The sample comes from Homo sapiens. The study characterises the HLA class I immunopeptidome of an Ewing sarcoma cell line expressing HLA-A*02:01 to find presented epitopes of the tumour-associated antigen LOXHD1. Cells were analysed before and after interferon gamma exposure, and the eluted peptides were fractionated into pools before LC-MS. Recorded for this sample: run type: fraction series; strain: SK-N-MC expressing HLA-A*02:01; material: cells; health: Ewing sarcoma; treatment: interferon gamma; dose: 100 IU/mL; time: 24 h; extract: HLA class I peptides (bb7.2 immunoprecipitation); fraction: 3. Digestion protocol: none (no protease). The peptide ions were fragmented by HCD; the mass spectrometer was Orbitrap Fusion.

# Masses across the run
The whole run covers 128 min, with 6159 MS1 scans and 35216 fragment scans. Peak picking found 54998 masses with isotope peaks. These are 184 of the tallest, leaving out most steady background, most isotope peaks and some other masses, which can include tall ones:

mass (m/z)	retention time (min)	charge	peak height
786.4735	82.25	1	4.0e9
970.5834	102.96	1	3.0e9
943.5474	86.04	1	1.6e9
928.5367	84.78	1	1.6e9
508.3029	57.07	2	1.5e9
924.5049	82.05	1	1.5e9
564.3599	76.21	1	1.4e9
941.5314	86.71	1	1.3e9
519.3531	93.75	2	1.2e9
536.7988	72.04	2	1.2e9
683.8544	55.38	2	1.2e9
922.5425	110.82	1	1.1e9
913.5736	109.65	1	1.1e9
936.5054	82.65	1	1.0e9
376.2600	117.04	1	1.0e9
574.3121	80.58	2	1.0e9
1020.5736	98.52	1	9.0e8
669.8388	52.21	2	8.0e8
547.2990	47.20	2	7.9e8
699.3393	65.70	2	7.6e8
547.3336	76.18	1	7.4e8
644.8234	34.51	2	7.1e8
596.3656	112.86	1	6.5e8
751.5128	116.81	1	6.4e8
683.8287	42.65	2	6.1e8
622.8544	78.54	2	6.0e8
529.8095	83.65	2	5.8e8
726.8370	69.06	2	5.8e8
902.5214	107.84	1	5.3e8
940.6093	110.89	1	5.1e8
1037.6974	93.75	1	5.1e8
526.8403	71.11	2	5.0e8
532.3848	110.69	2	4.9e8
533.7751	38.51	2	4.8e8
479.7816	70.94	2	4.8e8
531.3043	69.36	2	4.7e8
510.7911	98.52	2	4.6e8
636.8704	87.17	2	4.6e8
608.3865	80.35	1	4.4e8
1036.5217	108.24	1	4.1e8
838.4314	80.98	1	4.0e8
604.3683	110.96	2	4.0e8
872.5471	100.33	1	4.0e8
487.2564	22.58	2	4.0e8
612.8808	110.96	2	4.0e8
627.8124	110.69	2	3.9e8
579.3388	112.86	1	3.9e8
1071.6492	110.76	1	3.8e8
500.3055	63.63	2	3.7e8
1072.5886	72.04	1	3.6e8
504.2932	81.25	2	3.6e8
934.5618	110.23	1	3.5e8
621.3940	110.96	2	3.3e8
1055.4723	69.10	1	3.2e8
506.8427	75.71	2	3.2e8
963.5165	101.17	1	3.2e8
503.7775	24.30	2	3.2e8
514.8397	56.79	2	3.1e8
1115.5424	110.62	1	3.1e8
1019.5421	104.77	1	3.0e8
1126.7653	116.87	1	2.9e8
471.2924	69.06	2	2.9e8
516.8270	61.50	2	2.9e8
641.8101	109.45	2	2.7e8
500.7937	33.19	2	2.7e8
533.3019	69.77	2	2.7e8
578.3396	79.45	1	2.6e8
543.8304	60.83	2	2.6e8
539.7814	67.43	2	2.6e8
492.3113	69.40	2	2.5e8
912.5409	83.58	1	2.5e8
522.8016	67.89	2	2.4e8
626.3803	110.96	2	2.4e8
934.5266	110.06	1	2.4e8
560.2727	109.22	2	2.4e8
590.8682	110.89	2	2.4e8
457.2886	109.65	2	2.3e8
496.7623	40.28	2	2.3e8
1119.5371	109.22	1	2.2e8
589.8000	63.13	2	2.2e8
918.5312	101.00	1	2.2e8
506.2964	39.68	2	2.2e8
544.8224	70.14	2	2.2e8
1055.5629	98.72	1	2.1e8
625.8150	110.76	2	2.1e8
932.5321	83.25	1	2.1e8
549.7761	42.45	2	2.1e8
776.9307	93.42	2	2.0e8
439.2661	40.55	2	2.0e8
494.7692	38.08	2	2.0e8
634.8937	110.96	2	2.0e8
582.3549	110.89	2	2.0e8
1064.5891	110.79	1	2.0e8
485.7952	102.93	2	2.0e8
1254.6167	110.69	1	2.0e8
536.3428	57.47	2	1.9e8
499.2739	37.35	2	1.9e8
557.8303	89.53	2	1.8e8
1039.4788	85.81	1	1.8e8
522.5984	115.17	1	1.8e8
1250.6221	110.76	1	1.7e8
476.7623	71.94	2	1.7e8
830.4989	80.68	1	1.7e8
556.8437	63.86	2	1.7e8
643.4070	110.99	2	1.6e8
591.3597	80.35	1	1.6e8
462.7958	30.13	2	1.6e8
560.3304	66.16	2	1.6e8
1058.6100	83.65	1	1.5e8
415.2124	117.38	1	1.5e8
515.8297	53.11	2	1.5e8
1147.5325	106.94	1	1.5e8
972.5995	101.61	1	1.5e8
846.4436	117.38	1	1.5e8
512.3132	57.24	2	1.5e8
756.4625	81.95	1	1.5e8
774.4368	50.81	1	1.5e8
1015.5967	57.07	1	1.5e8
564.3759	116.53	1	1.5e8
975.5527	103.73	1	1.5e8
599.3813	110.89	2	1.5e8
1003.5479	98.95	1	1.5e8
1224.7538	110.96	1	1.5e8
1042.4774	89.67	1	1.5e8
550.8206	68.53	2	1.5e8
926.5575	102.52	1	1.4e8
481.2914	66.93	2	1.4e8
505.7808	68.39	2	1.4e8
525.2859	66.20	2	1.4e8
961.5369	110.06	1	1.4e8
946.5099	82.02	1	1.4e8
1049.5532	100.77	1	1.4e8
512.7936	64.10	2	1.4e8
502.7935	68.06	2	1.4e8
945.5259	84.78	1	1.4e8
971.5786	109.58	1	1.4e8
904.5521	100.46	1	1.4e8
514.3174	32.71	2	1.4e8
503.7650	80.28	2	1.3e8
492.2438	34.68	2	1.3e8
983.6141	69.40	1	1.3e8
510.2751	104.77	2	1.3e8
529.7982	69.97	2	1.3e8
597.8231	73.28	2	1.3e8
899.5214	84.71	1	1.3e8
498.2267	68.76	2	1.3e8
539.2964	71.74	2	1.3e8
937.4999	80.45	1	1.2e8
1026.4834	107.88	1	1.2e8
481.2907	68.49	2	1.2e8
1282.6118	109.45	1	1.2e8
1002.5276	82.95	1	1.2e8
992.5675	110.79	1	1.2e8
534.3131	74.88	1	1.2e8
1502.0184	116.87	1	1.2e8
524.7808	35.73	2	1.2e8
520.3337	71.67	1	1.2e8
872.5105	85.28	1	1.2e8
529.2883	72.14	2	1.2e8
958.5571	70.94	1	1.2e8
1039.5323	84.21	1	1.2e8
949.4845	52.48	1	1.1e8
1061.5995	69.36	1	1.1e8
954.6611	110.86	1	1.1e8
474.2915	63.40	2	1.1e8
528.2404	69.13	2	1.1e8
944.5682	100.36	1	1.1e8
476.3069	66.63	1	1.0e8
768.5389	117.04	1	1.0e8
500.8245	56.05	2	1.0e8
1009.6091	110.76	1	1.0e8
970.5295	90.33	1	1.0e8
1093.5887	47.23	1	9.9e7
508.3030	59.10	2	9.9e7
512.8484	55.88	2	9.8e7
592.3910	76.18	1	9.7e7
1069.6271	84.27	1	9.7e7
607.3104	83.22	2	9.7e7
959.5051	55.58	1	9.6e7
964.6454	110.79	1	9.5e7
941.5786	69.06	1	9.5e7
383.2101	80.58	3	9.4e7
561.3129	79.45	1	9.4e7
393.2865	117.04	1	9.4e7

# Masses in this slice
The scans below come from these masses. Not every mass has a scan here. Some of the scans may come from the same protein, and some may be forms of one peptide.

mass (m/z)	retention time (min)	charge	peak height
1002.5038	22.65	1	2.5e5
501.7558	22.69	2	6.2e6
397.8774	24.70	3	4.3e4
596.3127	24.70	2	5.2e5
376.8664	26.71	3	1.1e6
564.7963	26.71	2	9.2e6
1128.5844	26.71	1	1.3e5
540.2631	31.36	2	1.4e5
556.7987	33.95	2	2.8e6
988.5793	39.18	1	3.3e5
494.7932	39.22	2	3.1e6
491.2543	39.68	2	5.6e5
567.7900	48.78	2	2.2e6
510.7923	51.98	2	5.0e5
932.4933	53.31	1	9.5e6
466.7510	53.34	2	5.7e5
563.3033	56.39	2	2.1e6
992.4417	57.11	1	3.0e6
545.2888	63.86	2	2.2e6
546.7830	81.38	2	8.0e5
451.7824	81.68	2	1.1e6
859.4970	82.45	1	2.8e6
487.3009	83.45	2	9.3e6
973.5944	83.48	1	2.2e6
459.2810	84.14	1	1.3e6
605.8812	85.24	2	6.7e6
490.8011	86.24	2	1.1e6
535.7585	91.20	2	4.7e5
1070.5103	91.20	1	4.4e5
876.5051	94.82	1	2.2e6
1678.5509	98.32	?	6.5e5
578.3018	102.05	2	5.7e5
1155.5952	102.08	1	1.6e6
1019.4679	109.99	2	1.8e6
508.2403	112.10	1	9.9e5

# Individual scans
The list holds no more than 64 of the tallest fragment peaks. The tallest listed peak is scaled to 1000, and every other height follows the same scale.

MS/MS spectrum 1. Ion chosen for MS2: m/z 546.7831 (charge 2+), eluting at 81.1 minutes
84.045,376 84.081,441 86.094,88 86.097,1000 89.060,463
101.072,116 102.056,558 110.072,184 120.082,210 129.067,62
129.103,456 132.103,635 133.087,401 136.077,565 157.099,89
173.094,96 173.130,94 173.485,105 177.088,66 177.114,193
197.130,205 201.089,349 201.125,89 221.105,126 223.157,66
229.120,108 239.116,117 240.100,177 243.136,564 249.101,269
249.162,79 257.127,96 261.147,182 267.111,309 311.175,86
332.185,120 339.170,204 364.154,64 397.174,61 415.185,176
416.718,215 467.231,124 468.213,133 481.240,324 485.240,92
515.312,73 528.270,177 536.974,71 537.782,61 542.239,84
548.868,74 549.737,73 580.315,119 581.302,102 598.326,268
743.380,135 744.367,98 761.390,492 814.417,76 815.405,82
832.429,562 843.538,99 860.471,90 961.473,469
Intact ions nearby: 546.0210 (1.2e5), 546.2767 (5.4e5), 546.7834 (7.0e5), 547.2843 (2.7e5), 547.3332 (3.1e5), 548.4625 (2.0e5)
Ranking:
1. QQVELYAEL - high, 99%
Fragment assignments: immonium L/I at 86.10 | y1+ at 132.10 | immonium Y at 136.08 | y2-H2O+ at 243.14 | b7+ at 832.43 | immonium E at 102.06 | b6+ at 761.39 | b8+ at 961.47 | immonium E-H2O at 84.05 | internal-AE at 201.09 | b5+ at 598.33 | b3-NH3+ at 339.17 | y2+ at 261.15 | b2-NH3+ at 240.10 | b6-H2O+ at 743.38 | b4-NH3+ at 468.21 | b4-H2O+ at 467.23 | y3+ at 332.19 | b5-H2O+ at 580.32 | b2-H2O+ at 239.12 | a1+ at 101.07 | internal-VE at 229.12 | b5-NH3+ at 581.30 | b6-NH3+ at 744.37 | internal-AE-CO at 173.09 | b2+ at 257.13 | b4+ at 485.24 | internal-VE-CO at 201.13 | b7-NH3+ at 815.41 | b7-H2O+ at 814.42 | internal-YAE at 364.15 | p-H2O++ at 537.78

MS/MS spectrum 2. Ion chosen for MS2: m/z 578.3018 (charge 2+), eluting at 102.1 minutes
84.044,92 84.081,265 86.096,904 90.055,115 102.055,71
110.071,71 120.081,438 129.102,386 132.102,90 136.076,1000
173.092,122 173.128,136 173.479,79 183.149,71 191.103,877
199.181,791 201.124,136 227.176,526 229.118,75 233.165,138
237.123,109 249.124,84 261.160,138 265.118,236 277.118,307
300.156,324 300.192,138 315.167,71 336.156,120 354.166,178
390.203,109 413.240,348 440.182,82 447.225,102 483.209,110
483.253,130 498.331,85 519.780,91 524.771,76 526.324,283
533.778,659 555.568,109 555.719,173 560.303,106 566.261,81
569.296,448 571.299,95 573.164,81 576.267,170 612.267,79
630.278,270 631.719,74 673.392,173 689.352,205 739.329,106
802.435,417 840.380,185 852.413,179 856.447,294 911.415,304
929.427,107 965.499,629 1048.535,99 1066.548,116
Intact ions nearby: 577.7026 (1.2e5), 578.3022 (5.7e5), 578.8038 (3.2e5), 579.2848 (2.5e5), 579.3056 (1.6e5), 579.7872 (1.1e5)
Ranking:
1. IIADIFEYTA - high, 99%
Fragment assignments: immonium Y at 136.08 | immonium L/I at 86.10 | y2+ at 191.10 | a2+ at 199.18 | b8+ at 965.50 | b2+ at 227.18 | p-H2O++ at 569.30 | immonium F at 120.08 | b7+ at 802.44 | b4+ at 413.24 | internal-IAD at 300.16 | internal-FE at 277.12 | y8-H2O+ at 911.42 | b5+ at 526.32 | y5+ at 630.28 | internal-YT at 265.12 | y7-H2O+ at 840.38 | y3+ at 354.17 | b6+ at 673.39 | internal-IF-CO at 233.17 | internal-IF at 261.16 | internal-DI-CO at 201.12 | y2-H2O+ at 173.09 | y3-H2O+ at 336.16 | b9+ at 1066.55 | y1+ at 90.06 | y4+ at 483.21 | internal-YT-CO at 237.12 | internal-IFE at 390.20 | y8+ at 929.43 | internal-ADIF at 447.23 | b9-H2O+ at 1048.54 | immonium E-H2O at 84.04 | a5+ at 498.33 | internal-FE-CO at 249.12 | internal-FEY at 440.18 | y5-H2O+ at 612.27 | internal-DI at 229.12 | immonium E at 102.06

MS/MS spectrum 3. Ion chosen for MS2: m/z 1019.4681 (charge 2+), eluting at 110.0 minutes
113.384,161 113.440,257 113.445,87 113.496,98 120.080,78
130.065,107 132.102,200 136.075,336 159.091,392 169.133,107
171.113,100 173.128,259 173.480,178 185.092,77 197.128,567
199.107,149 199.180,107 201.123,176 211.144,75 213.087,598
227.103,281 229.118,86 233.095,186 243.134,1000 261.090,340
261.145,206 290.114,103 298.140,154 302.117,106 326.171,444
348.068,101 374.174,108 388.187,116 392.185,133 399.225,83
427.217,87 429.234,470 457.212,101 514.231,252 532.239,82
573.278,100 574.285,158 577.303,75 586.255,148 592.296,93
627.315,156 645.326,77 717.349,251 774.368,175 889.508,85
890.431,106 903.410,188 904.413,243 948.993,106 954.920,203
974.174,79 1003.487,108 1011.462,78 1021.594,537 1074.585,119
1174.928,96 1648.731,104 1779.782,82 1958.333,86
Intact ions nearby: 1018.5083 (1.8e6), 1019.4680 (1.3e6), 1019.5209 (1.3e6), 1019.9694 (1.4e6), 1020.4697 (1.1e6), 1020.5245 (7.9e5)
Ranking: no confident match

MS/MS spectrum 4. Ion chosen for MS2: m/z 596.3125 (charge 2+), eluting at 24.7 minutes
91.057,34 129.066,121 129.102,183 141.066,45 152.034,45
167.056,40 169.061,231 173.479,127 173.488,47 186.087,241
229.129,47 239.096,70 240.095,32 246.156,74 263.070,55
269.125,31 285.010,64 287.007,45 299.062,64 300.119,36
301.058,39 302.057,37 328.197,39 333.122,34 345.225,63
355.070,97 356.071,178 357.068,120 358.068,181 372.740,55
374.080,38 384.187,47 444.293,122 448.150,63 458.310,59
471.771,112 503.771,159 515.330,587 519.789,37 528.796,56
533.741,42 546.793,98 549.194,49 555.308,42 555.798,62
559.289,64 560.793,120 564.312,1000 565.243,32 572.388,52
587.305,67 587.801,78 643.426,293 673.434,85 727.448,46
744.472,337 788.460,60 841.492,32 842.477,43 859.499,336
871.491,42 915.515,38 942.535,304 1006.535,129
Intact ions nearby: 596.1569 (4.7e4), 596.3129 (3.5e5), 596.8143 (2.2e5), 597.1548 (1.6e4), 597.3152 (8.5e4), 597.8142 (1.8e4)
Ranking:
1. GQM[Oxidation]DTKGLVRA - high, 99%
Fragment assignments: p-CH4SO++ at 564.31 | y5+ at 515.33 | y7+ at 744.47 | y8+ at 859.50 | y9-CH4SO+ at 942.54 | y6+ at 643.43 | b2+ at 186.09 | b2-NH3+ at 169.06 | y9++ at 503.77 | y9+ at 1006.54 | y9-CH4SO++ at 471.77 | p-NH3++ at 587.80 | y2+ at 246.16 | p-H2O++ at 587.31 | y10-NH3++ at 559.29 | y3+ at 345.23 | b4+ at 448.15 | y4+ at 458.31 | y7++ at 372.74 | internal-M[Oxidation]D at 263.07 | b5+ at 549.19 | y2-NH3+ at 229.13 | y7-NH3+ at 727.45 | y8-NH3+ at 842.48 | y3-NH3+ at 328.20 | b3+ at 333.12 | y8-H2O+ at 841.49 | b3-CH4SO+ at 269.13

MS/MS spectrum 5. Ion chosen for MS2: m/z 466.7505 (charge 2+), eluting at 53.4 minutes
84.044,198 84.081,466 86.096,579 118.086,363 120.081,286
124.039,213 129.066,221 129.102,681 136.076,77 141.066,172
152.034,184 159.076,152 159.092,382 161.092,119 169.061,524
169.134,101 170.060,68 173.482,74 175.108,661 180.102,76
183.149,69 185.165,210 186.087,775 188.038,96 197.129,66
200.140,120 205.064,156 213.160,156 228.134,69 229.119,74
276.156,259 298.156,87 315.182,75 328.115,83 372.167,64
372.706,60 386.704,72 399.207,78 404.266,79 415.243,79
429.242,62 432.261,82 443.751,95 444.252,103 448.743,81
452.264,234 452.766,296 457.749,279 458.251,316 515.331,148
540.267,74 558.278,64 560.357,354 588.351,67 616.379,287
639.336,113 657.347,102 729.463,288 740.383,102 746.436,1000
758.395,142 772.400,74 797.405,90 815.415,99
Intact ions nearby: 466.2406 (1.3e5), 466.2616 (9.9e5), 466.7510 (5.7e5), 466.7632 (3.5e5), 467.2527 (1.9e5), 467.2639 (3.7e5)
Ranking:
1. IVEESVTGV - high, 99%
Fragment assignments: y2+ at 175.11 | immonium L/I at 86.10 | y1+ at 118.09 | p-H2O++ 13C at 458.25 | p-H2O++ at 457.75 | y3+ at 276.16 | a2+ at 185.17 | immonium E-H2O at 84.04 | b2+ at 213.16 | b7+ at 758.40 | b6-H2O+ at 639.34 | b6+ at 657.35 | b7-H2O+ at 740.38 | b8+ at 815.42 | b8-H2O+ at 797.41 | b5-H2O+ at 540.27 | b5+ at 558.28

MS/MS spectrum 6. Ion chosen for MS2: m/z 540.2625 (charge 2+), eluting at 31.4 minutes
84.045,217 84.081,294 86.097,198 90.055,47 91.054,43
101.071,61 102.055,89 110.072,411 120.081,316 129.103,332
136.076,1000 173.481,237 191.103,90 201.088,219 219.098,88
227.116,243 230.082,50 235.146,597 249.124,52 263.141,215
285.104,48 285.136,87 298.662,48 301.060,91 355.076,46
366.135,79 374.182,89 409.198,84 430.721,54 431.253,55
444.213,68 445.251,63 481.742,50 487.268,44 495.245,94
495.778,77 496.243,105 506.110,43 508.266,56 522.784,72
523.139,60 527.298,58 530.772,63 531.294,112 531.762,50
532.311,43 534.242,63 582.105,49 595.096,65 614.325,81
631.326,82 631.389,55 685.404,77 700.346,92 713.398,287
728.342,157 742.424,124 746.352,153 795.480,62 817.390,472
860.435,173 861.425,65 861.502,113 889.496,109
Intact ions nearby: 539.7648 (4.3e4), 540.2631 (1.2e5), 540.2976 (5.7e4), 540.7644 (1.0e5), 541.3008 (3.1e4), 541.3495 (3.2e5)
Ranking:
1. YVADKEFHA - high, 99%
Fragment assignments: immonium Y at 136.08 | a2+ at 235.15 | y7+ at 817.39 | immonium H at 110.07 | immonium F at 120.08 | immonium K-NH3 at 84.08 | y2+ at 227.12 | immonium E-H2O at 84.05 | b2+ at 263.14 | y6-H2O+ at 728.34 | y6+ at 746.35 | y3+ at 374.18 | immonium E at 102.06 | internal-FH at 285.14 | y7++ at 409.20 | y5+ at 631.33 | internal-ADKE at 444.21 | y1+ at 90.06

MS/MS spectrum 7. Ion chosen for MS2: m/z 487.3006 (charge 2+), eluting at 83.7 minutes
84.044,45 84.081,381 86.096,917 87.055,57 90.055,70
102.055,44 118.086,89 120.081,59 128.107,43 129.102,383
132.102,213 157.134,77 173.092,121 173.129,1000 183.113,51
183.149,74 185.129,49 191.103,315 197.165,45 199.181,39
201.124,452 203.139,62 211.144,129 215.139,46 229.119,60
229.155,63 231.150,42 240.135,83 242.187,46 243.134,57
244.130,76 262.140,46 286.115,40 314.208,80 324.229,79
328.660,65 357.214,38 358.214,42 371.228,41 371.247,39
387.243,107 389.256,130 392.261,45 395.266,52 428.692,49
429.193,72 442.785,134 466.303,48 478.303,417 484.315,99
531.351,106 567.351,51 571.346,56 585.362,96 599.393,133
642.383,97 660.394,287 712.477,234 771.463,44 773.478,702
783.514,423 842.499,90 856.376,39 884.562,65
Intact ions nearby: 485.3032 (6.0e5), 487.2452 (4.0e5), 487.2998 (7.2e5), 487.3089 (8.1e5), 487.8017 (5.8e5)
Ranking:
1. SLLEKLSAL - fairly high, 85%
2. SLLELSKAI - very low, 15%
Fragment assignments (first sequence): a2+ at 173.13 | immonium L/I at 86.10 | y7+ at 773.48 | b2+ at 201.12 | immonium K-NH3 at 84.08 | y6+ at 660.39 | y1+ at 132.10 | y7++ at 387.24 | y5+ at 531.35 | internal-LLEK at 484.32 | y6-H2O+ at 642.38 | b8+ at 842.50 | b3+ at 314.21 | y2+ at 203.14 | internal-LE at 243.13 | b5+ at 571.35 | b2-H2O+ at 183.11 | y2-H2O+ at 185.13 | internal-LE-CO at 215.14 | internal-KL at 242.19 | immonium E-H2O at 84.04 | immonium E at 102.06 | b7+ at 771.46 | internal-LEK at 371.23

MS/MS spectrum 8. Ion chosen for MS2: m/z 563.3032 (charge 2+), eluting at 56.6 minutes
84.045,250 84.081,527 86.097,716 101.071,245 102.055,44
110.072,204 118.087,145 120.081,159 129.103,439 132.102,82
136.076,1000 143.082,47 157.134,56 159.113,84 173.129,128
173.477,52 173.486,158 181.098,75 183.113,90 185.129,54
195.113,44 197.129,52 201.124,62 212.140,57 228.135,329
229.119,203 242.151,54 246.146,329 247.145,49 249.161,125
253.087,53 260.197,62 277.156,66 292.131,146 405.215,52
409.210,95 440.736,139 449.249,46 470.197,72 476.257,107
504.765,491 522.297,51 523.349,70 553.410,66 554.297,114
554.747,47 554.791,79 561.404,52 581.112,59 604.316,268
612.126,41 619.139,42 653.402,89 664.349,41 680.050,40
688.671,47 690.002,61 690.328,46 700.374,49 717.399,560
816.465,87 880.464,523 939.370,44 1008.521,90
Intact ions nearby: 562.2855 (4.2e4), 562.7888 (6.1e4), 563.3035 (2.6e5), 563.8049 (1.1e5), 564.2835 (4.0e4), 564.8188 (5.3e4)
Ranking:
1. KM[Oxidation]SLQLYQV - high, 99%
Fragment assignments: immonium Y at 136.08 | immonium L/I at 86.10 | b6+ at 717.40 | immonium K-NH3 at 84.08 | b7+ at 880.46 | b8++ at 504.77 | y2-H2O+ at 228.14 | y2+ at 246.15 | b5+ at 604.32 | immonium Q-NH3 at 84.05 | immonium Q at 101.07 | y2-NH3+ at 229.12 | internal-YQ at 292.13 | y1+ at 118.09 | b7++ at 440.74 | internal-SL-CO at 173.13 | internal-LY-CO at 249.16 | p-H2O++ at 554.30 | b4+ at 476.26 | y3+ at 409.21 | b8+ at 1008.52 | internal-SL-H2O at 183.11 | b6-CH4SO+ at 653.40 | b7-CH4SO+ at 816.47 | p-NH3++ at 554.79 | internal-LY at 277.16 | internal-SL at 201.12 | b2-CH4SO+ at 212.14 | internal-LQ at 242.15 | internal-QLY at 405.22 | y4+ at 522.30 | b6-NH3+ at 700.37

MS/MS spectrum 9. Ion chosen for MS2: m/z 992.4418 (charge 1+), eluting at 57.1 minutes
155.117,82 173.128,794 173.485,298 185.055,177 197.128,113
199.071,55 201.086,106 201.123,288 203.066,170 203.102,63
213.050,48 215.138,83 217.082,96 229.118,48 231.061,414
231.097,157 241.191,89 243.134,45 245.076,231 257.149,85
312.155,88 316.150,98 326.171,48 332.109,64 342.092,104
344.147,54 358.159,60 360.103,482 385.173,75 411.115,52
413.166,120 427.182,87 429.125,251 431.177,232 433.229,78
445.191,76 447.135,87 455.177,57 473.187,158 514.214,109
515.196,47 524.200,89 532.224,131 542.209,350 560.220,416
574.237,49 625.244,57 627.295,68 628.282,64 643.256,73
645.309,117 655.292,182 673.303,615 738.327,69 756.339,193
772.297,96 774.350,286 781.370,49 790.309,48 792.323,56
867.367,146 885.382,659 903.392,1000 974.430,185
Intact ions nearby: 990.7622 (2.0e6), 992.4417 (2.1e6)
Ranking:
1. SIDDEITEA - high, 99%
Fragment assignments: b8+ at 903.39 | a2+ at 173.13 | b8-H2O+ at 885.38 | b6+ at 673.30 | internal-DDE at 360.10 | b5+ at 560.22 | internal-DD at 231.06 | b5-H2O+ at 542.21 | b2+ at 201.12 | b7+ at 774.35 | b4+ at 431.18 | internal-DE at 245.08 | b7-H2O+ at 756.34 | p-H2O+ at 974.43 | b6-H2O+ at 655.29 | internal-DD-CO at 203.07 | internal-IDDE at 473.19 | internal-TE at 231.10 | a5+ at 532.22 | b4-H2O+ at 413.17 | a6+ at 645.31 | internal-IT-H2O at 197.13 | y2-H2O+ at 201.09 | internal-DDE-H2O at 342.09 | b3+ at 316.15 | internal-DE-CO at 217.08 | internal-IT at 215.14 | y4+ at 433.23 | internal-TE-CO at 203.10 | internal-DEI at 358.16 | y7+ at 792.32 | internal-IDD at 344.15 | internal-ID at 229.12 | internal-EI at 243.13

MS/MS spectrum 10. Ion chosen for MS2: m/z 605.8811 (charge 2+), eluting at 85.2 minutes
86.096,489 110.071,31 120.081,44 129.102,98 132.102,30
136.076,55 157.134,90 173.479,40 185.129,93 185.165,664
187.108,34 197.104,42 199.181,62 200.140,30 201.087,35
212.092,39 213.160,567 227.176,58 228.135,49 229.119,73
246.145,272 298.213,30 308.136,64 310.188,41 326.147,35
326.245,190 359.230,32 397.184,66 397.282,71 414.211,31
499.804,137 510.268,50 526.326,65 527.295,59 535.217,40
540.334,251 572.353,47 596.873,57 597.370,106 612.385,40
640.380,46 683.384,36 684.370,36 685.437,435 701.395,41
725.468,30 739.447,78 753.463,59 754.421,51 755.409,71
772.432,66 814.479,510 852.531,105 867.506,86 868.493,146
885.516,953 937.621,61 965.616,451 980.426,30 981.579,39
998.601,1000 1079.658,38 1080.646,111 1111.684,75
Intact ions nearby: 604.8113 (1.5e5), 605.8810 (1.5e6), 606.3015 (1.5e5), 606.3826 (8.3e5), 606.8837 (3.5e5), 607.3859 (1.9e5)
Ranking:
1. VLLAEGRLLNL - high, 99%
Fragment assignments: y9+ at 998.60 | y8+ at 885.52 | a2+ at 185.17 | b2+ at 213.16 | y7+ at 814.48 | immonium L/I at 86.10 | b9+ at 965.62 | y6+ at 685.44 | y2+ at 246.15 | b10++ at 540.33 | b3+ at 326.25 | y8-NH3+ at 868.49 | y9++ at 499.80 | p-NH3++ at 597.37 | b8+ at 852.53 | internal-LA at 185.13 | internal-LA-CO at 157.13 | y8-H2O+ at 867.51 | b7+ at 739.45 | y10+ at 1111.68 | y2-NH3+ at 229.12 | b4+ at 397.28 | b5+ at 526.33 | internal-LL-CO at 199.18 | a9+ at 937.62 | internal-LL at 227.18 | p-H2O++ at 596.87 | y2-H2O+ at 228.14 | y9-NH3+ at 981.58 | b10+ at 1079.66 | internal-AE at 201.09 | y3+ at 359.23 | internal-AEGR at 414.21 | y1+ at 132.10 | internal-LLA at 298.21

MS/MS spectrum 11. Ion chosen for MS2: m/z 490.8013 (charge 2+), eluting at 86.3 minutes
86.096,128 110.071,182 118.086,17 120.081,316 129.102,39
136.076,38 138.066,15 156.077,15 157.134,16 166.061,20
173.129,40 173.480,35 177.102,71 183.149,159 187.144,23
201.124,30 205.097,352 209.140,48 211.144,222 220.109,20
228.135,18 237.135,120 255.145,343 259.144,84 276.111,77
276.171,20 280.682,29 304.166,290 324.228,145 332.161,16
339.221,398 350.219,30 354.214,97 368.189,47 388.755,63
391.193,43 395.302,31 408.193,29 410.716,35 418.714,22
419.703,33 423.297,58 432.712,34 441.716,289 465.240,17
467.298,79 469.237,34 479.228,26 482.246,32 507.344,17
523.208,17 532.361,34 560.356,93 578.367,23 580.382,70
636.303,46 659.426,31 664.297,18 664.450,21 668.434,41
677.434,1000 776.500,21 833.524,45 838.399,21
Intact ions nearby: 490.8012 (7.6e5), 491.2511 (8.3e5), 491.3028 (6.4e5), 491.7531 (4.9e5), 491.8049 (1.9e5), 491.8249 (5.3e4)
Ranking:
1. FGVPLIVHV - high, 99%
Fragment assignments: y6+ at 677.43 | y6++ at 339.22 | b2+ at 205.10 | y2+ at 255.15 | immonium F at 120.08 | b3+ at 304.17 | internal-PL at 211.14 | immonium H at 110.07 | internal-PL-CO at 183.15 | internal-PLI at 324.23 | immonium L/I at 86.10 | y2-H2O+ at 237.14 | y3+ at 354.21 | internal-PLIVH at 560.36 | y4+ at 467.30 | a2+ at 177.10 | y5+ at 580.38 | y7++ at 388.76 | internal-VPLI at 423.30 | y8+ at 833.52 | internal-IVH at 350.22 | y7+ at 776.50 | a3+ at 276.17 | y1+ at 118.09

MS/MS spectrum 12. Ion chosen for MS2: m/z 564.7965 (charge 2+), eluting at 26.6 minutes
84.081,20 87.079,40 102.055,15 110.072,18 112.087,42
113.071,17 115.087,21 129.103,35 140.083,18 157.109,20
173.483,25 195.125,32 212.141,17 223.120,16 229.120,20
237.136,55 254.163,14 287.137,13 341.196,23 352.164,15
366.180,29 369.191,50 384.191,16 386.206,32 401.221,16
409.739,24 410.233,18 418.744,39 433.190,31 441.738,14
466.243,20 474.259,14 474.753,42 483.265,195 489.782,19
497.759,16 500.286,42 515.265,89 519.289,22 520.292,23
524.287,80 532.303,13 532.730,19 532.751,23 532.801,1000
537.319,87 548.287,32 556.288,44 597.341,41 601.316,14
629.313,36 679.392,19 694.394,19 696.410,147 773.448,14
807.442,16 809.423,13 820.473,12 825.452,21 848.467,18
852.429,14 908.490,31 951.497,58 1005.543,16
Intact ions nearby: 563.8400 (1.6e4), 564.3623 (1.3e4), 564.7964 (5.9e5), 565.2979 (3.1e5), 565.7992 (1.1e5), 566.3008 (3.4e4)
Ranking:
1. RM[Oxidation]EPVPREV - high, 99%
Fragment assignments: p-CH4SO++ at 532.80 | y4-NH3+ at 483.27 | y6+ at 696.41 | b3-CH4SO+ at 369.19 | p-NH3++ at 556.29 | immonium R-NH3 at 112.09 | y4+ at 500.29 | b5+ at 629.31 | y3-NH3+ at 386.21 | y8-CH4SO+ at 908.49 | b3+ at 433.19 | y7+ at 825.45 | y2-H2O+ at 229.12 | b4-CH4SO+ at 466.24 | y7-H2O+ at 807.44 | immonium E at 102.06 | a5+ at 601.32 | b7++ at 441.74

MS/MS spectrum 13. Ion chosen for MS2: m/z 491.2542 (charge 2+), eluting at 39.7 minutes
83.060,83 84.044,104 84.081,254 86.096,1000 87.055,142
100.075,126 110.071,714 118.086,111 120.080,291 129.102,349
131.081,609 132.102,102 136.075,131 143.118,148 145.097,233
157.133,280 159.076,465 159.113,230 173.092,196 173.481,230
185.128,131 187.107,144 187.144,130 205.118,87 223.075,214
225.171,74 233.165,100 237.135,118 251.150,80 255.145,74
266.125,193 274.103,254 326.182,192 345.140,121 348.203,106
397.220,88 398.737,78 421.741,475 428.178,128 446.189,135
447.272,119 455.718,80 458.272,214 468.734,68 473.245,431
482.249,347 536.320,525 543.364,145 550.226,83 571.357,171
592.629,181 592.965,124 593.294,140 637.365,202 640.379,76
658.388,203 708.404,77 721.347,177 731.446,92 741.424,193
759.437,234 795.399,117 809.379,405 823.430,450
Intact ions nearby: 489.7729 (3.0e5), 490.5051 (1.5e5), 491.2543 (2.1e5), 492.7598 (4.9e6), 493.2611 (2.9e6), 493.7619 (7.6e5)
Ranking:
1. SADATPLHVA - high, 99%
Fragment assignments: immonium L/I at 86.10 | immonium H at 110.07 | a2+ at 131.08 | y5+ at 536.32 | b2+ at 159.08 | y8+ at 823.43 | p-H2O++ at 482.25 | b3+ at 274.10 | y6+ at 637.37 | y3+ at 326.18 | b5+ at 446.19 | b5-H2O+ at 428.18 | b4+ at 345.14 | internal-PLHV at 447.27 | internal-PLH at 348.20 | y7+ at 708.40

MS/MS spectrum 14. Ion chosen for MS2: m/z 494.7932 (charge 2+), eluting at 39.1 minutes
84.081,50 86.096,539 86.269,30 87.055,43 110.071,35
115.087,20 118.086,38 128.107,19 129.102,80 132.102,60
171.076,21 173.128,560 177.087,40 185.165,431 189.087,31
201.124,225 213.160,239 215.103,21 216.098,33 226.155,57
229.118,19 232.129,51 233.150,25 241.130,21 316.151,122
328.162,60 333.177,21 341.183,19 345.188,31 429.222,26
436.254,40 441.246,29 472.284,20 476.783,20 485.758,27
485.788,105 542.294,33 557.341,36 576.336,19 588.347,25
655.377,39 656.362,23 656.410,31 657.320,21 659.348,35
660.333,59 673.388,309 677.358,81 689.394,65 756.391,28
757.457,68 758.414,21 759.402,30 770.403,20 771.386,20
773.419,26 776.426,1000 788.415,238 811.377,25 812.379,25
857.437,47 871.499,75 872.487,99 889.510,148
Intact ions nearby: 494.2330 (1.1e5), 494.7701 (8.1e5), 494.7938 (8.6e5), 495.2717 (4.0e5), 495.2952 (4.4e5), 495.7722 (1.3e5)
Ranking:
1. VLSTRVTNV - high, 99%
Fragment assignments: y7+ at 776.43 | immonium L/I at 86.10 | a2+ at 185.17 | b2+ at 213.16 | y8+ at 889.51 | y3-NH3+ at 316.15 | p-H2O++ at 485.79 | y8-NH3+ at 872.49 | b8+ at 871.50 | b7+ at 757.46 | y6+ at 689.39 | y2+ at 232.13 | immonium N at 87.06 | b8++ at 436.25 | y1+ at 118.09 | b5+ at 557.34 | internal-TN at 216.10 | internal-ST at 189.09 | internal-STR at 345.19 | b6+ at 656.41 | y7-NH3+ at 759.40 | y5+ at 588.35 | y7-H2O+ at 758.41 | internal-ST-H2O at 171.08 | y3+ at 333.18 | y2-NH3+ at 215.10
Another precursor seems to contribute: SLDPKTNTL/2 at m/z 494.77, with y1+ at 132.10 | b2+ at 201.12 | y2+ at 233.15 | y5+ at 576.34 | y6+ at 673.39 | b7+ at 756.39 | y7+ at 788.42 | b8+ at 857.44

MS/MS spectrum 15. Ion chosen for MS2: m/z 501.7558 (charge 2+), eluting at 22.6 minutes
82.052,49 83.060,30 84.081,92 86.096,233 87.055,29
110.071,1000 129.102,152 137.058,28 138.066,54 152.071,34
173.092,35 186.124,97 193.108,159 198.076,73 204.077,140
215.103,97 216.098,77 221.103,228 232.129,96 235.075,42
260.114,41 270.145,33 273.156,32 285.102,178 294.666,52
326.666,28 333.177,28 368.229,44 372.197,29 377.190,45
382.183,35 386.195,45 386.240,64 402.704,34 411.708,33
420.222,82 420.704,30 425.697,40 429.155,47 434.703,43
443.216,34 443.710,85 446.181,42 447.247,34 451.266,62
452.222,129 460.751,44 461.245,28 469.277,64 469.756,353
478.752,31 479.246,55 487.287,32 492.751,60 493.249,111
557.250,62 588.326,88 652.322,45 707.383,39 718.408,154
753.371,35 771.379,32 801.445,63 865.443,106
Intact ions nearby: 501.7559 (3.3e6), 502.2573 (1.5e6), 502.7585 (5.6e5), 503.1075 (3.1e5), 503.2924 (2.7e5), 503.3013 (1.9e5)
Ranking:
1. HM[Oxidation]SGKLTNV - high, 99%
Fragment assignments: immonium H at 110.07 | p-CH4SO++ at 469.76 | immonium L/I at 86.10 | b2-CH4SO+ at 221.10 | b2+ at 285.10 | y7+ at 718.41 | b5-CH4SO+ at 493.25 | y8+ at 865.44 | y2-NH3+ at 215.10 | internal-GK at 186.12 | y2+ at 232.13 | immonium K-NH3 at 84.08 | internal-TN at 216.10 | internal-SGKL at 386.24 | y8-CH4SO+ at 801.45 | b5+ at 557.25 | p-H2O++ at 492.75 | b4+ at 429.16 | b7++ at 386.20 | b7-H2O++ at 377.19 | b6-H2O+ at 652.32 | b8-NH3++ at 434.70 | internal-M[Oxidation]S at 235.08 | b7-CH4SO+ at 707.38 | b7-H2O+ at 753.37 | b8++ at 443.22 | internal-SGK at 273.16 | b7+ at 771.38 | immonium N at 87.06 | y3+ at 333.18 | b6-H2O++ at 326.67

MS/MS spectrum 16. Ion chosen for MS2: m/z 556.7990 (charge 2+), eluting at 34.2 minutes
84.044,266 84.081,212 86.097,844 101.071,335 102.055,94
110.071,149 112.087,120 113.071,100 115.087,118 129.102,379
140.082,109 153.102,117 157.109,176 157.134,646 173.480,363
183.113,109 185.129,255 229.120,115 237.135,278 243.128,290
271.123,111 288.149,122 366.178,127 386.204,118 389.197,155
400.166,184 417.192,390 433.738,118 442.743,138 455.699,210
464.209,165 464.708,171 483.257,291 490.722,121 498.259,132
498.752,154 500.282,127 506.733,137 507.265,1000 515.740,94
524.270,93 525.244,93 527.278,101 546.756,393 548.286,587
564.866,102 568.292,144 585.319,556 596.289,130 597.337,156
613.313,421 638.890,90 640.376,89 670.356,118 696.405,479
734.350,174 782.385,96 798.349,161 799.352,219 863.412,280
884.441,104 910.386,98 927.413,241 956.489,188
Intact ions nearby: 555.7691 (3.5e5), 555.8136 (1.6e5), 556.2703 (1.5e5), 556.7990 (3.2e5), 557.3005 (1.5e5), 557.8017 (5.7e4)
Compared with scan 12, the neutral mass is about 16.00 Da lighter. Shared peaks include that scan's y4+ and y6+. Moved by the same mass, divided by the ion's charge: scan 12's b3+ to 417.19, b5+ to 613.31, b7++ to 433.74.
Ranking:
1. RMEPVPREV - high, 99%
Fragment assignments: p-NH3++ at 548.29 | a5+ at 585.32 | y6+ at 696.41 | b5+ at 613.31 | b3+ at 417.19 | y4-NH3+ at 483.26 | immonium E-H2O at 84.04 | y8+ at 956.49 | b3-NH3+ at 400.17 | a3+ at 389.20 | b8++ at 498.26 | b5-NH3+ at 596.29 | y4+ at 500.28 | b2+ at 288.15 | immonium R-NH3 at 112.09 | b7++ at 433.74 | y3-NH3+ at 386.20 | y2-H2O+ at 229.12 | b2-NH3+ at 271.12 | immonium E at 102.06

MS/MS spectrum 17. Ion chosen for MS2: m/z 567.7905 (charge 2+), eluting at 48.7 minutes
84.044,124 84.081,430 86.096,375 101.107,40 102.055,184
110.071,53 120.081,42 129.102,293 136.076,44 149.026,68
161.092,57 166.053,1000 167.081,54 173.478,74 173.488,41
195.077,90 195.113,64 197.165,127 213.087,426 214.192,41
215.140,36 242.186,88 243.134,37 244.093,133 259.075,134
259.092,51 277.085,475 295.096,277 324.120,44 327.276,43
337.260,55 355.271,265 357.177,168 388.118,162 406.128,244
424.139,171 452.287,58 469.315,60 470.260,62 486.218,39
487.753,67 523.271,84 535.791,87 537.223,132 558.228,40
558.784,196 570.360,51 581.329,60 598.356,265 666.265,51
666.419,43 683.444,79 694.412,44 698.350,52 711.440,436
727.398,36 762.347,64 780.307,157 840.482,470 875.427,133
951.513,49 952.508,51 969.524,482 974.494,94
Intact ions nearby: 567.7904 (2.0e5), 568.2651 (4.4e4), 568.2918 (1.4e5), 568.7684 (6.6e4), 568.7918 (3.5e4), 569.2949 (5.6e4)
Ranking:
1. KLINEIEEM[Oxidation] - high, 99%
Fragment assignments: y1+ at 166.05 | b8+ at 969.52 | y2-H2O+ at 277.09 | b7+ at 840.48 | b6+ at 711.44 | immonium K-NH3 at 84.08 | immonium L/I at 86.10 | y2+ at 295.10 | b3+ at 355.27 | b5+ at 598.36 | y3-H2O+ at 406.13 | p-H2O++ at 558.78 | immonium E at 102.06 | y3+ at 424.14 | internal-INE at 357.18 | y6+ at 780.31 | internal-NE at 244.09 | y4+ at 537.22 | immonium E-H2O at 84.04 | b2+ at 242.19 | p-CH4SO++ at 535.79 | a6+ at 683.44 | internal-LINE at 470.26 | b5-NH3+ at 581.33 | b4+ at 469.32 | b4-NH3+ at 452.29 | b3-H2O+ at 337.26 | internal-EE at 259.09 | y5+ at 666.27 | a5+ at 570.36 | b8-H2O+ 13C at 952.51 | b8-H2O+ at 951.51 | b6-NH3+ at 694.41 | a3+ at 327.28 | a2+ at 214.19 | a1+ at 101.11 | internal-NEIE at 486.22 | internal-EI at 243.13 | internal-EI-CO at 215.14

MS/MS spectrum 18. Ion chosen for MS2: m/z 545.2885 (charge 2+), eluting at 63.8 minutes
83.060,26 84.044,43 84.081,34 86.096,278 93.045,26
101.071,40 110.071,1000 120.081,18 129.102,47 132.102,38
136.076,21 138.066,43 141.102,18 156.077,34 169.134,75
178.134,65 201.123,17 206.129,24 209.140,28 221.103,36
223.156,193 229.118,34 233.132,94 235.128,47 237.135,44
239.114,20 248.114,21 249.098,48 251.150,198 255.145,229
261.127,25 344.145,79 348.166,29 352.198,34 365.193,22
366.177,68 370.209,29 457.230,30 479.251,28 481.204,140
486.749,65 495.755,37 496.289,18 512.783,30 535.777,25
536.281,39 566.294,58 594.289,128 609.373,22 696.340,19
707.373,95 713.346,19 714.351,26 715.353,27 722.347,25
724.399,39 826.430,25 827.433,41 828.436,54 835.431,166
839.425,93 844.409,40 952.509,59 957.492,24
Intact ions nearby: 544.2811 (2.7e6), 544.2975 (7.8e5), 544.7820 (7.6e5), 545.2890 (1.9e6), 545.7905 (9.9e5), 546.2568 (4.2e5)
Ranking:
1. HLDDILQHV - high, 99%
Fragment assignments: immonium H at 110.07 | immonium L/I at 86.10 | y2+ at 255.15 | b2+ at 251.15 | a2+ at 223.16 | b7+ at 835.43 | b4+ at 481.20 | b5+ at 594.29 | b6+ at 707.37 | y7+ at 839.43 | internal-LDD at 344.15 | b3+ at 366.18 | b8++ at 486.75 | y8+ at 952.51 | a5+ at 566.29 | y2-H2O+ at 237.14 | immonium Q-NH3 at 84.04 | immonium Q at 101.07 | p-H2O++ at 536.28 | y6+ at 724.40 | internal-LD at 229.12 | internal-LDDI at 457.23 | b3-H2O+ at 348.17 | y3-H2O+ at 365.19 | y5+ at 609.37 | y4+ at 496.29 | internal-LD-CO at 201.12

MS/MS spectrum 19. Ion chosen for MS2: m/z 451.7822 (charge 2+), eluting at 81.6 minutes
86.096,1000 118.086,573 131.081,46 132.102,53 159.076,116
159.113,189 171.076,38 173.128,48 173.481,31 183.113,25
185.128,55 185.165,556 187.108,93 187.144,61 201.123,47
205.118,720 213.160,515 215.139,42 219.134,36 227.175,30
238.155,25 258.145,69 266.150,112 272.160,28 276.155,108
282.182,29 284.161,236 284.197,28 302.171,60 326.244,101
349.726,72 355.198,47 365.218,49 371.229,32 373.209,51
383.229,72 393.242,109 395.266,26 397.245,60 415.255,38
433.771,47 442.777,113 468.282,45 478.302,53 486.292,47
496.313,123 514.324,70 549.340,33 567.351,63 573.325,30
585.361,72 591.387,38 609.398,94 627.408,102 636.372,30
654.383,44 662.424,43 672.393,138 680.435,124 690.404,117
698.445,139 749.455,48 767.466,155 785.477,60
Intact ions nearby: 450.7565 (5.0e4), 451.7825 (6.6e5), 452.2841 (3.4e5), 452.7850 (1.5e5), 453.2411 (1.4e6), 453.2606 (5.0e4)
Ranking:
1. IVLSTIASV - medium, 75%
2. ITSVILASV - very low, 25%
Fragment assignments (first sequence): immonium L/I at 86.10 | y2+ at 205.12 | y1+ at 118.09 | a2+ at 185.17 | b2+ at 213.16 | internal-LST-H2O at 284.16 | b8-H2O+ at 767.47 | b7+ at 698.45 | y7-H2O+ at 672.39 | b7-H2O+ at 680.44 | b5-H2O+ at 496.31 | y7+ at 690.40 | internal-AS at 159.08 | p-H2O++ at 442.78 | y3+ at 276.16 | b6+ at 627.41 | b3+ at 326.24 | b6-H2O+ at 609.40 | y2-H2O+ at 187.11 | b5+ at 514.32 | y3-H2O+ at 258.15 | internal-TI-CO at 187.14 | internal-LST at 302.17 | b8+ at 785.48 | internal-IA at 185.13 | internal-STIA at 373.21 | internal-LS-CO at 173.13 | internal-LS at 201.12 | internal-AS-CO at 131.08 | internal-TI at 215.14 | internal-LSTI at 415.26 | y4-H2O+ at 371.23 | internal-IAS at 272.16 | b4-H2O+ at 395.27 | internal-LS-H2O at 183.11

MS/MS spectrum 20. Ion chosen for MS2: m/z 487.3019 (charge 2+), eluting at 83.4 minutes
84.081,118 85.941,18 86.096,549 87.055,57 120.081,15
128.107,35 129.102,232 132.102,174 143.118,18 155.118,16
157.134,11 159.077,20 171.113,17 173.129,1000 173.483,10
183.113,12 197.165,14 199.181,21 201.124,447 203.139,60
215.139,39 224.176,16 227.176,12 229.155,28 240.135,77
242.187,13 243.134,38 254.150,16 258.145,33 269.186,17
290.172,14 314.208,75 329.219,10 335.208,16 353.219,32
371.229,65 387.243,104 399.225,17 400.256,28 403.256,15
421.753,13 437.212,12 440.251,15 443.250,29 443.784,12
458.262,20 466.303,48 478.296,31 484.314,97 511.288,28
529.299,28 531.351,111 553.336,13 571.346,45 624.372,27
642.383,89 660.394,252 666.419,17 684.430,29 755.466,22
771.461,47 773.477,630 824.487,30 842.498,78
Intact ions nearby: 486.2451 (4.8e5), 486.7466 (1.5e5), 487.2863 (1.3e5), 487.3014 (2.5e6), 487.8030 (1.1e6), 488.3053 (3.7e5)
The same precursor as scan 7 and at about the same time. The peaks in common include that scan's b7+, b8+, y1+, y2+, y5+, y6+, y7+ and y7++.
Ranking:
1. SLLEKLSAL - high, 99%
Fragment assignments: a2+ at 173.13 | y7+ at 773.48 | immonium L/I at 86.10 | b2+ at 201.12 | y6+ at 660.39 | y1+ at 132.10 | immonium K-NH3 at 84.08 | y5+ at 531.35 | y7++ at 387.24 | internal-LLEK at 484.31 | y6-H2O+ at 642.38 | b8+ at 842.50 | internal-EK-H2O at 240.14 | b3+ at 314.21 | internal-LEK at 371.23 | y2+ at 203.14 | b7+ at 771.46 | b5+ at 571.35 | internal-LE-CO at 215.14 | internal-LE at 243.13 | internal-EK at 258.15 | internal-LEK-H2O at 353.22 | p-H2O++ at 478.30 | b8-H2O+ at 824.49 | b6+ at 684.43 | b4+ at 443.25 | internal-KLSA at 400.26 | y7-H2O+ at 755.47 | internal-LL-CO at 199.18 | internal-SA at 159.08 | internal-EKLS at 458.26 | b6-H2O+ at 666.42 | y4+ at 403.26 | y3+ at 290.17 | internal-KL at 242.19 | b5-H2O+ at 553.34 | b8++ at 421.75 | y8++ at 443.78 | b2-H2O+ at 183.11 | internal-LL at 227.18 | internal-KLS at 329.22

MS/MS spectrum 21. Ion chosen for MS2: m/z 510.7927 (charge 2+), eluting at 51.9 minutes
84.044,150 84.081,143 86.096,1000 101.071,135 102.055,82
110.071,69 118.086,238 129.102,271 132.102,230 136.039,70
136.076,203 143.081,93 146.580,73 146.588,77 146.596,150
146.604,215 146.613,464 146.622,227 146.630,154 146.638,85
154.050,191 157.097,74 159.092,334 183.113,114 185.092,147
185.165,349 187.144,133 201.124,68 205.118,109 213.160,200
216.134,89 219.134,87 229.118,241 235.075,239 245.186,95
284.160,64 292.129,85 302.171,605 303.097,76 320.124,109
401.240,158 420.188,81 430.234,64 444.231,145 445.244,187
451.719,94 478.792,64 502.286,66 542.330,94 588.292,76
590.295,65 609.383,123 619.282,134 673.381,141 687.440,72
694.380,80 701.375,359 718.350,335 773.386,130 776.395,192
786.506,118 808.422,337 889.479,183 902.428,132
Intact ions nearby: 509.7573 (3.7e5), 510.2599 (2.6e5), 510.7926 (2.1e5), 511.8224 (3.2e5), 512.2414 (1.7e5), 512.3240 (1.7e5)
Ranking:
1. SM[Oxidation]VNSKILL - low, 60%
Fragment assignments: immonium L/I at 86.10 | b2+ at 235.08 | y1+ at 132.10 | b7+ at 776.40 | b8++ at 445.24 | b8+ at 889.48 | immonium K-NH3 at 84.08 | y7+ at 786.51 | y2+ at 245.19 | y6+ at 687.44 | p-CH4SO++ at 478.79

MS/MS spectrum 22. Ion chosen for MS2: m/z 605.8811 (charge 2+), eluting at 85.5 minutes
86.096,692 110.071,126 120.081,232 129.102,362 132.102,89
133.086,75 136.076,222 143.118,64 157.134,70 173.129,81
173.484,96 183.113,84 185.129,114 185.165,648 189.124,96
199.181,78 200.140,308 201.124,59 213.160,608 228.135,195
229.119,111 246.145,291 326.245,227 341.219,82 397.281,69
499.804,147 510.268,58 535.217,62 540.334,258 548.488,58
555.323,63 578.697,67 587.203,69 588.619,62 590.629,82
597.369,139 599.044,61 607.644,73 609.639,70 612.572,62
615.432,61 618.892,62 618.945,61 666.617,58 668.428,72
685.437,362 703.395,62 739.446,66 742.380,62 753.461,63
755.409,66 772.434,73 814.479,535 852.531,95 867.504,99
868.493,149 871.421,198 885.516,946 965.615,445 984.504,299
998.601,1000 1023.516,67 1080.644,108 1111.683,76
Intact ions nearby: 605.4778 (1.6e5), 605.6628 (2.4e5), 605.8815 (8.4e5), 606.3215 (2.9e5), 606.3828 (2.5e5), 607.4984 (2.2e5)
The same precursor as scan 10 and at about the same time. The peaks in common include that scan's y1+, y2+, y6+, y7+, y8+, y9+, y9++ and y10+.
Ranking:
1. VLLAEGRLLNL - high, 99%
Fragment assignments: y9+ at 998.60 | y8+ at 885.52 | immonium L/I at 86.10 | a2+ at 185.17 | b2+ at 213.16 | y7+ at 814.48 | b9+ at 965.62 | y6+ at 685.44 | y2+ at 246.15 | b10++ at 540.33 | b3+ at 326.25 | y8-NH3+ at 868.49 | y9++ at 499.80 | p-NH3++ at 597.37 | internal-LA at 185.13 | y2-NH3+ at 229.12 | y8-H2O+ at 867.50 | b8+ at 852.53 | y1+ at 132.10 | y10+ at 1111.68 | internal-LA-CO at 157.13 | b4+ at 397.28 | b7+ at 739.45
Another precursor seems to contribute: NLLEKDYFGI/2 at m/z 606.32, with y2+ at 189.12 | b2+ at 228.14 | b3+ at 341.22 | y6+ at 742.38 | y7+ at 871.42 | y8+ at 984.50 | b8+ at 1023.52

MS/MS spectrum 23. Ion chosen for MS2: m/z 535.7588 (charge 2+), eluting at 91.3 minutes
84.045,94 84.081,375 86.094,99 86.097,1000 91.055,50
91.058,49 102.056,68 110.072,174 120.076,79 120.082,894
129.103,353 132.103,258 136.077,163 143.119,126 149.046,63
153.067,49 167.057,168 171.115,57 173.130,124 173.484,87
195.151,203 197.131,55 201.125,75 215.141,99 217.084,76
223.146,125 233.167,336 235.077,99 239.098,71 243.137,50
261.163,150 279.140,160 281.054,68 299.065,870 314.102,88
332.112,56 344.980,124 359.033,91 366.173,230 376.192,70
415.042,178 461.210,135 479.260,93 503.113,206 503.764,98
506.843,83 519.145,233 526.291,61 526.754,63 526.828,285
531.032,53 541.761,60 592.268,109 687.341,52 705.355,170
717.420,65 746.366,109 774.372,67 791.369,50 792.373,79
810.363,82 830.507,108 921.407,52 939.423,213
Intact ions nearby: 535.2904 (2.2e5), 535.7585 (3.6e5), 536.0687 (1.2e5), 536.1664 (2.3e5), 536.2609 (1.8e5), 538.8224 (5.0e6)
Ranking:
1. FLDSELSM[Oxidation]L - high, 99%
Fragment assignments: immonium L/I at 86.10 | immonium F at 120.08 | a2+ at 233.17 | y1+ at 132.10 | y3+ at 366.17 | b8+ at 939.42 | b6+ at 705.36 | y2+ at 279.14 | b2+ at 261.16 | internal-LS-CO at 173.13 | b5+ at 592.27 | y7-CH4SO+ at 746.37 | internal-SM[Oxidation] at 235.08 | y2-CH4SO+ at 215.14 | p-CH4SO++ at 503.76 | immonium E-H2O at 84.05 | y4+ at 479.26 | internal-DSE-H2O at 314.10 | y7+ at 810.36 | internal-SE at 217.08 | internal-LS at 201.13 | b3+ at 376.19 | immonium E at 102.06 | b7-H2O+ at 774.37 | p-H2O++ at 526.75 | internal-DSE at 332.11 | b6-H2O+ at 687.34 | b8-H2O+ at 921.41 | internal-EL at 243.14

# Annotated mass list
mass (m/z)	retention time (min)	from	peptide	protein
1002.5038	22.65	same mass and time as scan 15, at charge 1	HM[Oxidation]SGKLTNV	PRR11
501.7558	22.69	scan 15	HM[Oxidation]SGKLTNV	PRR11
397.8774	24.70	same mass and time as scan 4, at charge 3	GQM[Oxidation]DTKGLVRA	SEC14L1
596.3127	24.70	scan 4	GQM[Oxidation]DTKGLVRA	SEC14L1
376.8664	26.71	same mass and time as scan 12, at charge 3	RM[Oxidation]EPVPREV	UAP1
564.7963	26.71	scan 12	RM[Oxidation]EPVPREV	UAP1
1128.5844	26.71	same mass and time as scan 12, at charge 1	RM[Oxidation]EPVPREV	UAP1
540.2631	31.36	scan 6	YVADKEFHA	UAP1
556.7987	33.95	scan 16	RMEPVPREV	UAP1
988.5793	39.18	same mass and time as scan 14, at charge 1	VLSTRVTNV	PRR11
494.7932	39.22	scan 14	VLSTRVTNV	PRR11
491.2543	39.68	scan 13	SADATPLHVA	R3HCC1L
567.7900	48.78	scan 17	KLINEIEEM[Oxidation]	MMUT
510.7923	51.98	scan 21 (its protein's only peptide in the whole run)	SM[Oxidation]VNSKILL (uncertain)	KLHL15, if the peptide is right (rests on one peptide)
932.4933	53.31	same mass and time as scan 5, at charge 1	IVEESVTGV	AHCYL1 (or a close relative)
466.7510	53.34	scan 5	IVEESVTGV	AHCYL1 (or a close relative)
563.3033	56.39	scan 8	KM[Oxidation]SLQLYQV	PRKAA1
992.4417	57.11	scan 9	SIDDEITEA	PRKAA1
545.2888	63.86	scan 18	HLDDILQHV	STARD13 (or a close relative)
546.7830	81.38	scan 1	QQVELYAEL	UAP1
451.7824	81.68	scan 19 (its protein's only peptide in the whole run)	IVLSTIASV (uncertain)	SLC35A1, if the peptide is right (rests on one peptide)
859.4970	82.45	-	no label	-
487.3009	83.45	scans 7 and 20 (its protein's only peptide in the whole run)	SLLEKLSAL	KIF3A (rests on one peptide)
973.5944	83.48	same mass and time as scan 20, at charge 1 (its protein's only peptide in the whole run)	SLLEKLSAL	KIF3A (rests on one peptide)
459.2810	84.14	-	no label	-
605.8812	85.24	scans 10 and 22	VLLAEGRLLNL	AHCYL1 (or a close relative)
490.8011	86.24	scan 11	FGVPLIVHV	STARD13
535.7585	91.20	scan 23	FLDSELSM[Oxidation]L	R3HCC1L
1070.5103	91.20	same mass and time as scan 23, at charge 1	FLDSELSM[Oxidation]L	R3HCC1L
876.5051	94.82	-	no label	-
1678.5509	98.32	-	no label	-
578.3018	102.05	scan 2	IIADIFEYTA	MMUT
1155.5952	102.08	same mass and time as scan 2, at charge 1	IIADIFEYTA	MMUT
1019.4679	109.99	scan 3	no label	-
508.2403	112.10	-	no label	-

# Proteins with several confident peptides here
- Scans 1, 6, 12 and 16: 3 peptides of UDP-N-acetylhexosamine pyrophosphorylase (UAP1, Q16222). These scans cover residues 29-37, 68-76 and 497-505 of its 522 residues.
- Scans 2 and 17: 2 peptides of Methylmalonyl-CoA mutase, mitochondrial (MMUT, P22033). These scans cover residues 241-250 and 444-452 of its 750 residues.
- Scans 5, 10 and 22: 2 peptides of S-adenosylhomocysteine hydrolase-like protein 1 (AHCYL1, O43865). These scans cover residues 251-259 and 435-445 of its 530 residues. Each could also come from a close relative.
- Scans 8 and 9: 2 peptides of 5'-AMP-activated protein kinase catalytic subunit alpha-1 (PRKAA1, Q13131). These scans cover residues 457-465 and 476-484 of its 559 residues.
- Scans 11 and 18: 2 peptides of StAR-related lipid transfer protein 13 (STARD13, Q9Y3M8). These scans cover residues 485-493 and 661-669 of its 1113 residues. 1 of the peptides could also come from a close relative.
- Scans 13 and 23: 2 peptides of Coiled-coil domain-containing protein R3HCC1L (R3HCC1L, Q7Z5L2). These scans cover residues 419-428 and 486-494 of its 792 residues.
- Scans 14 and 15: 2 peptides of Proline-rich protein 11 (PRR11, Q96HE9). These scans cover residues 150-158 and 276-284 of its 360 residues.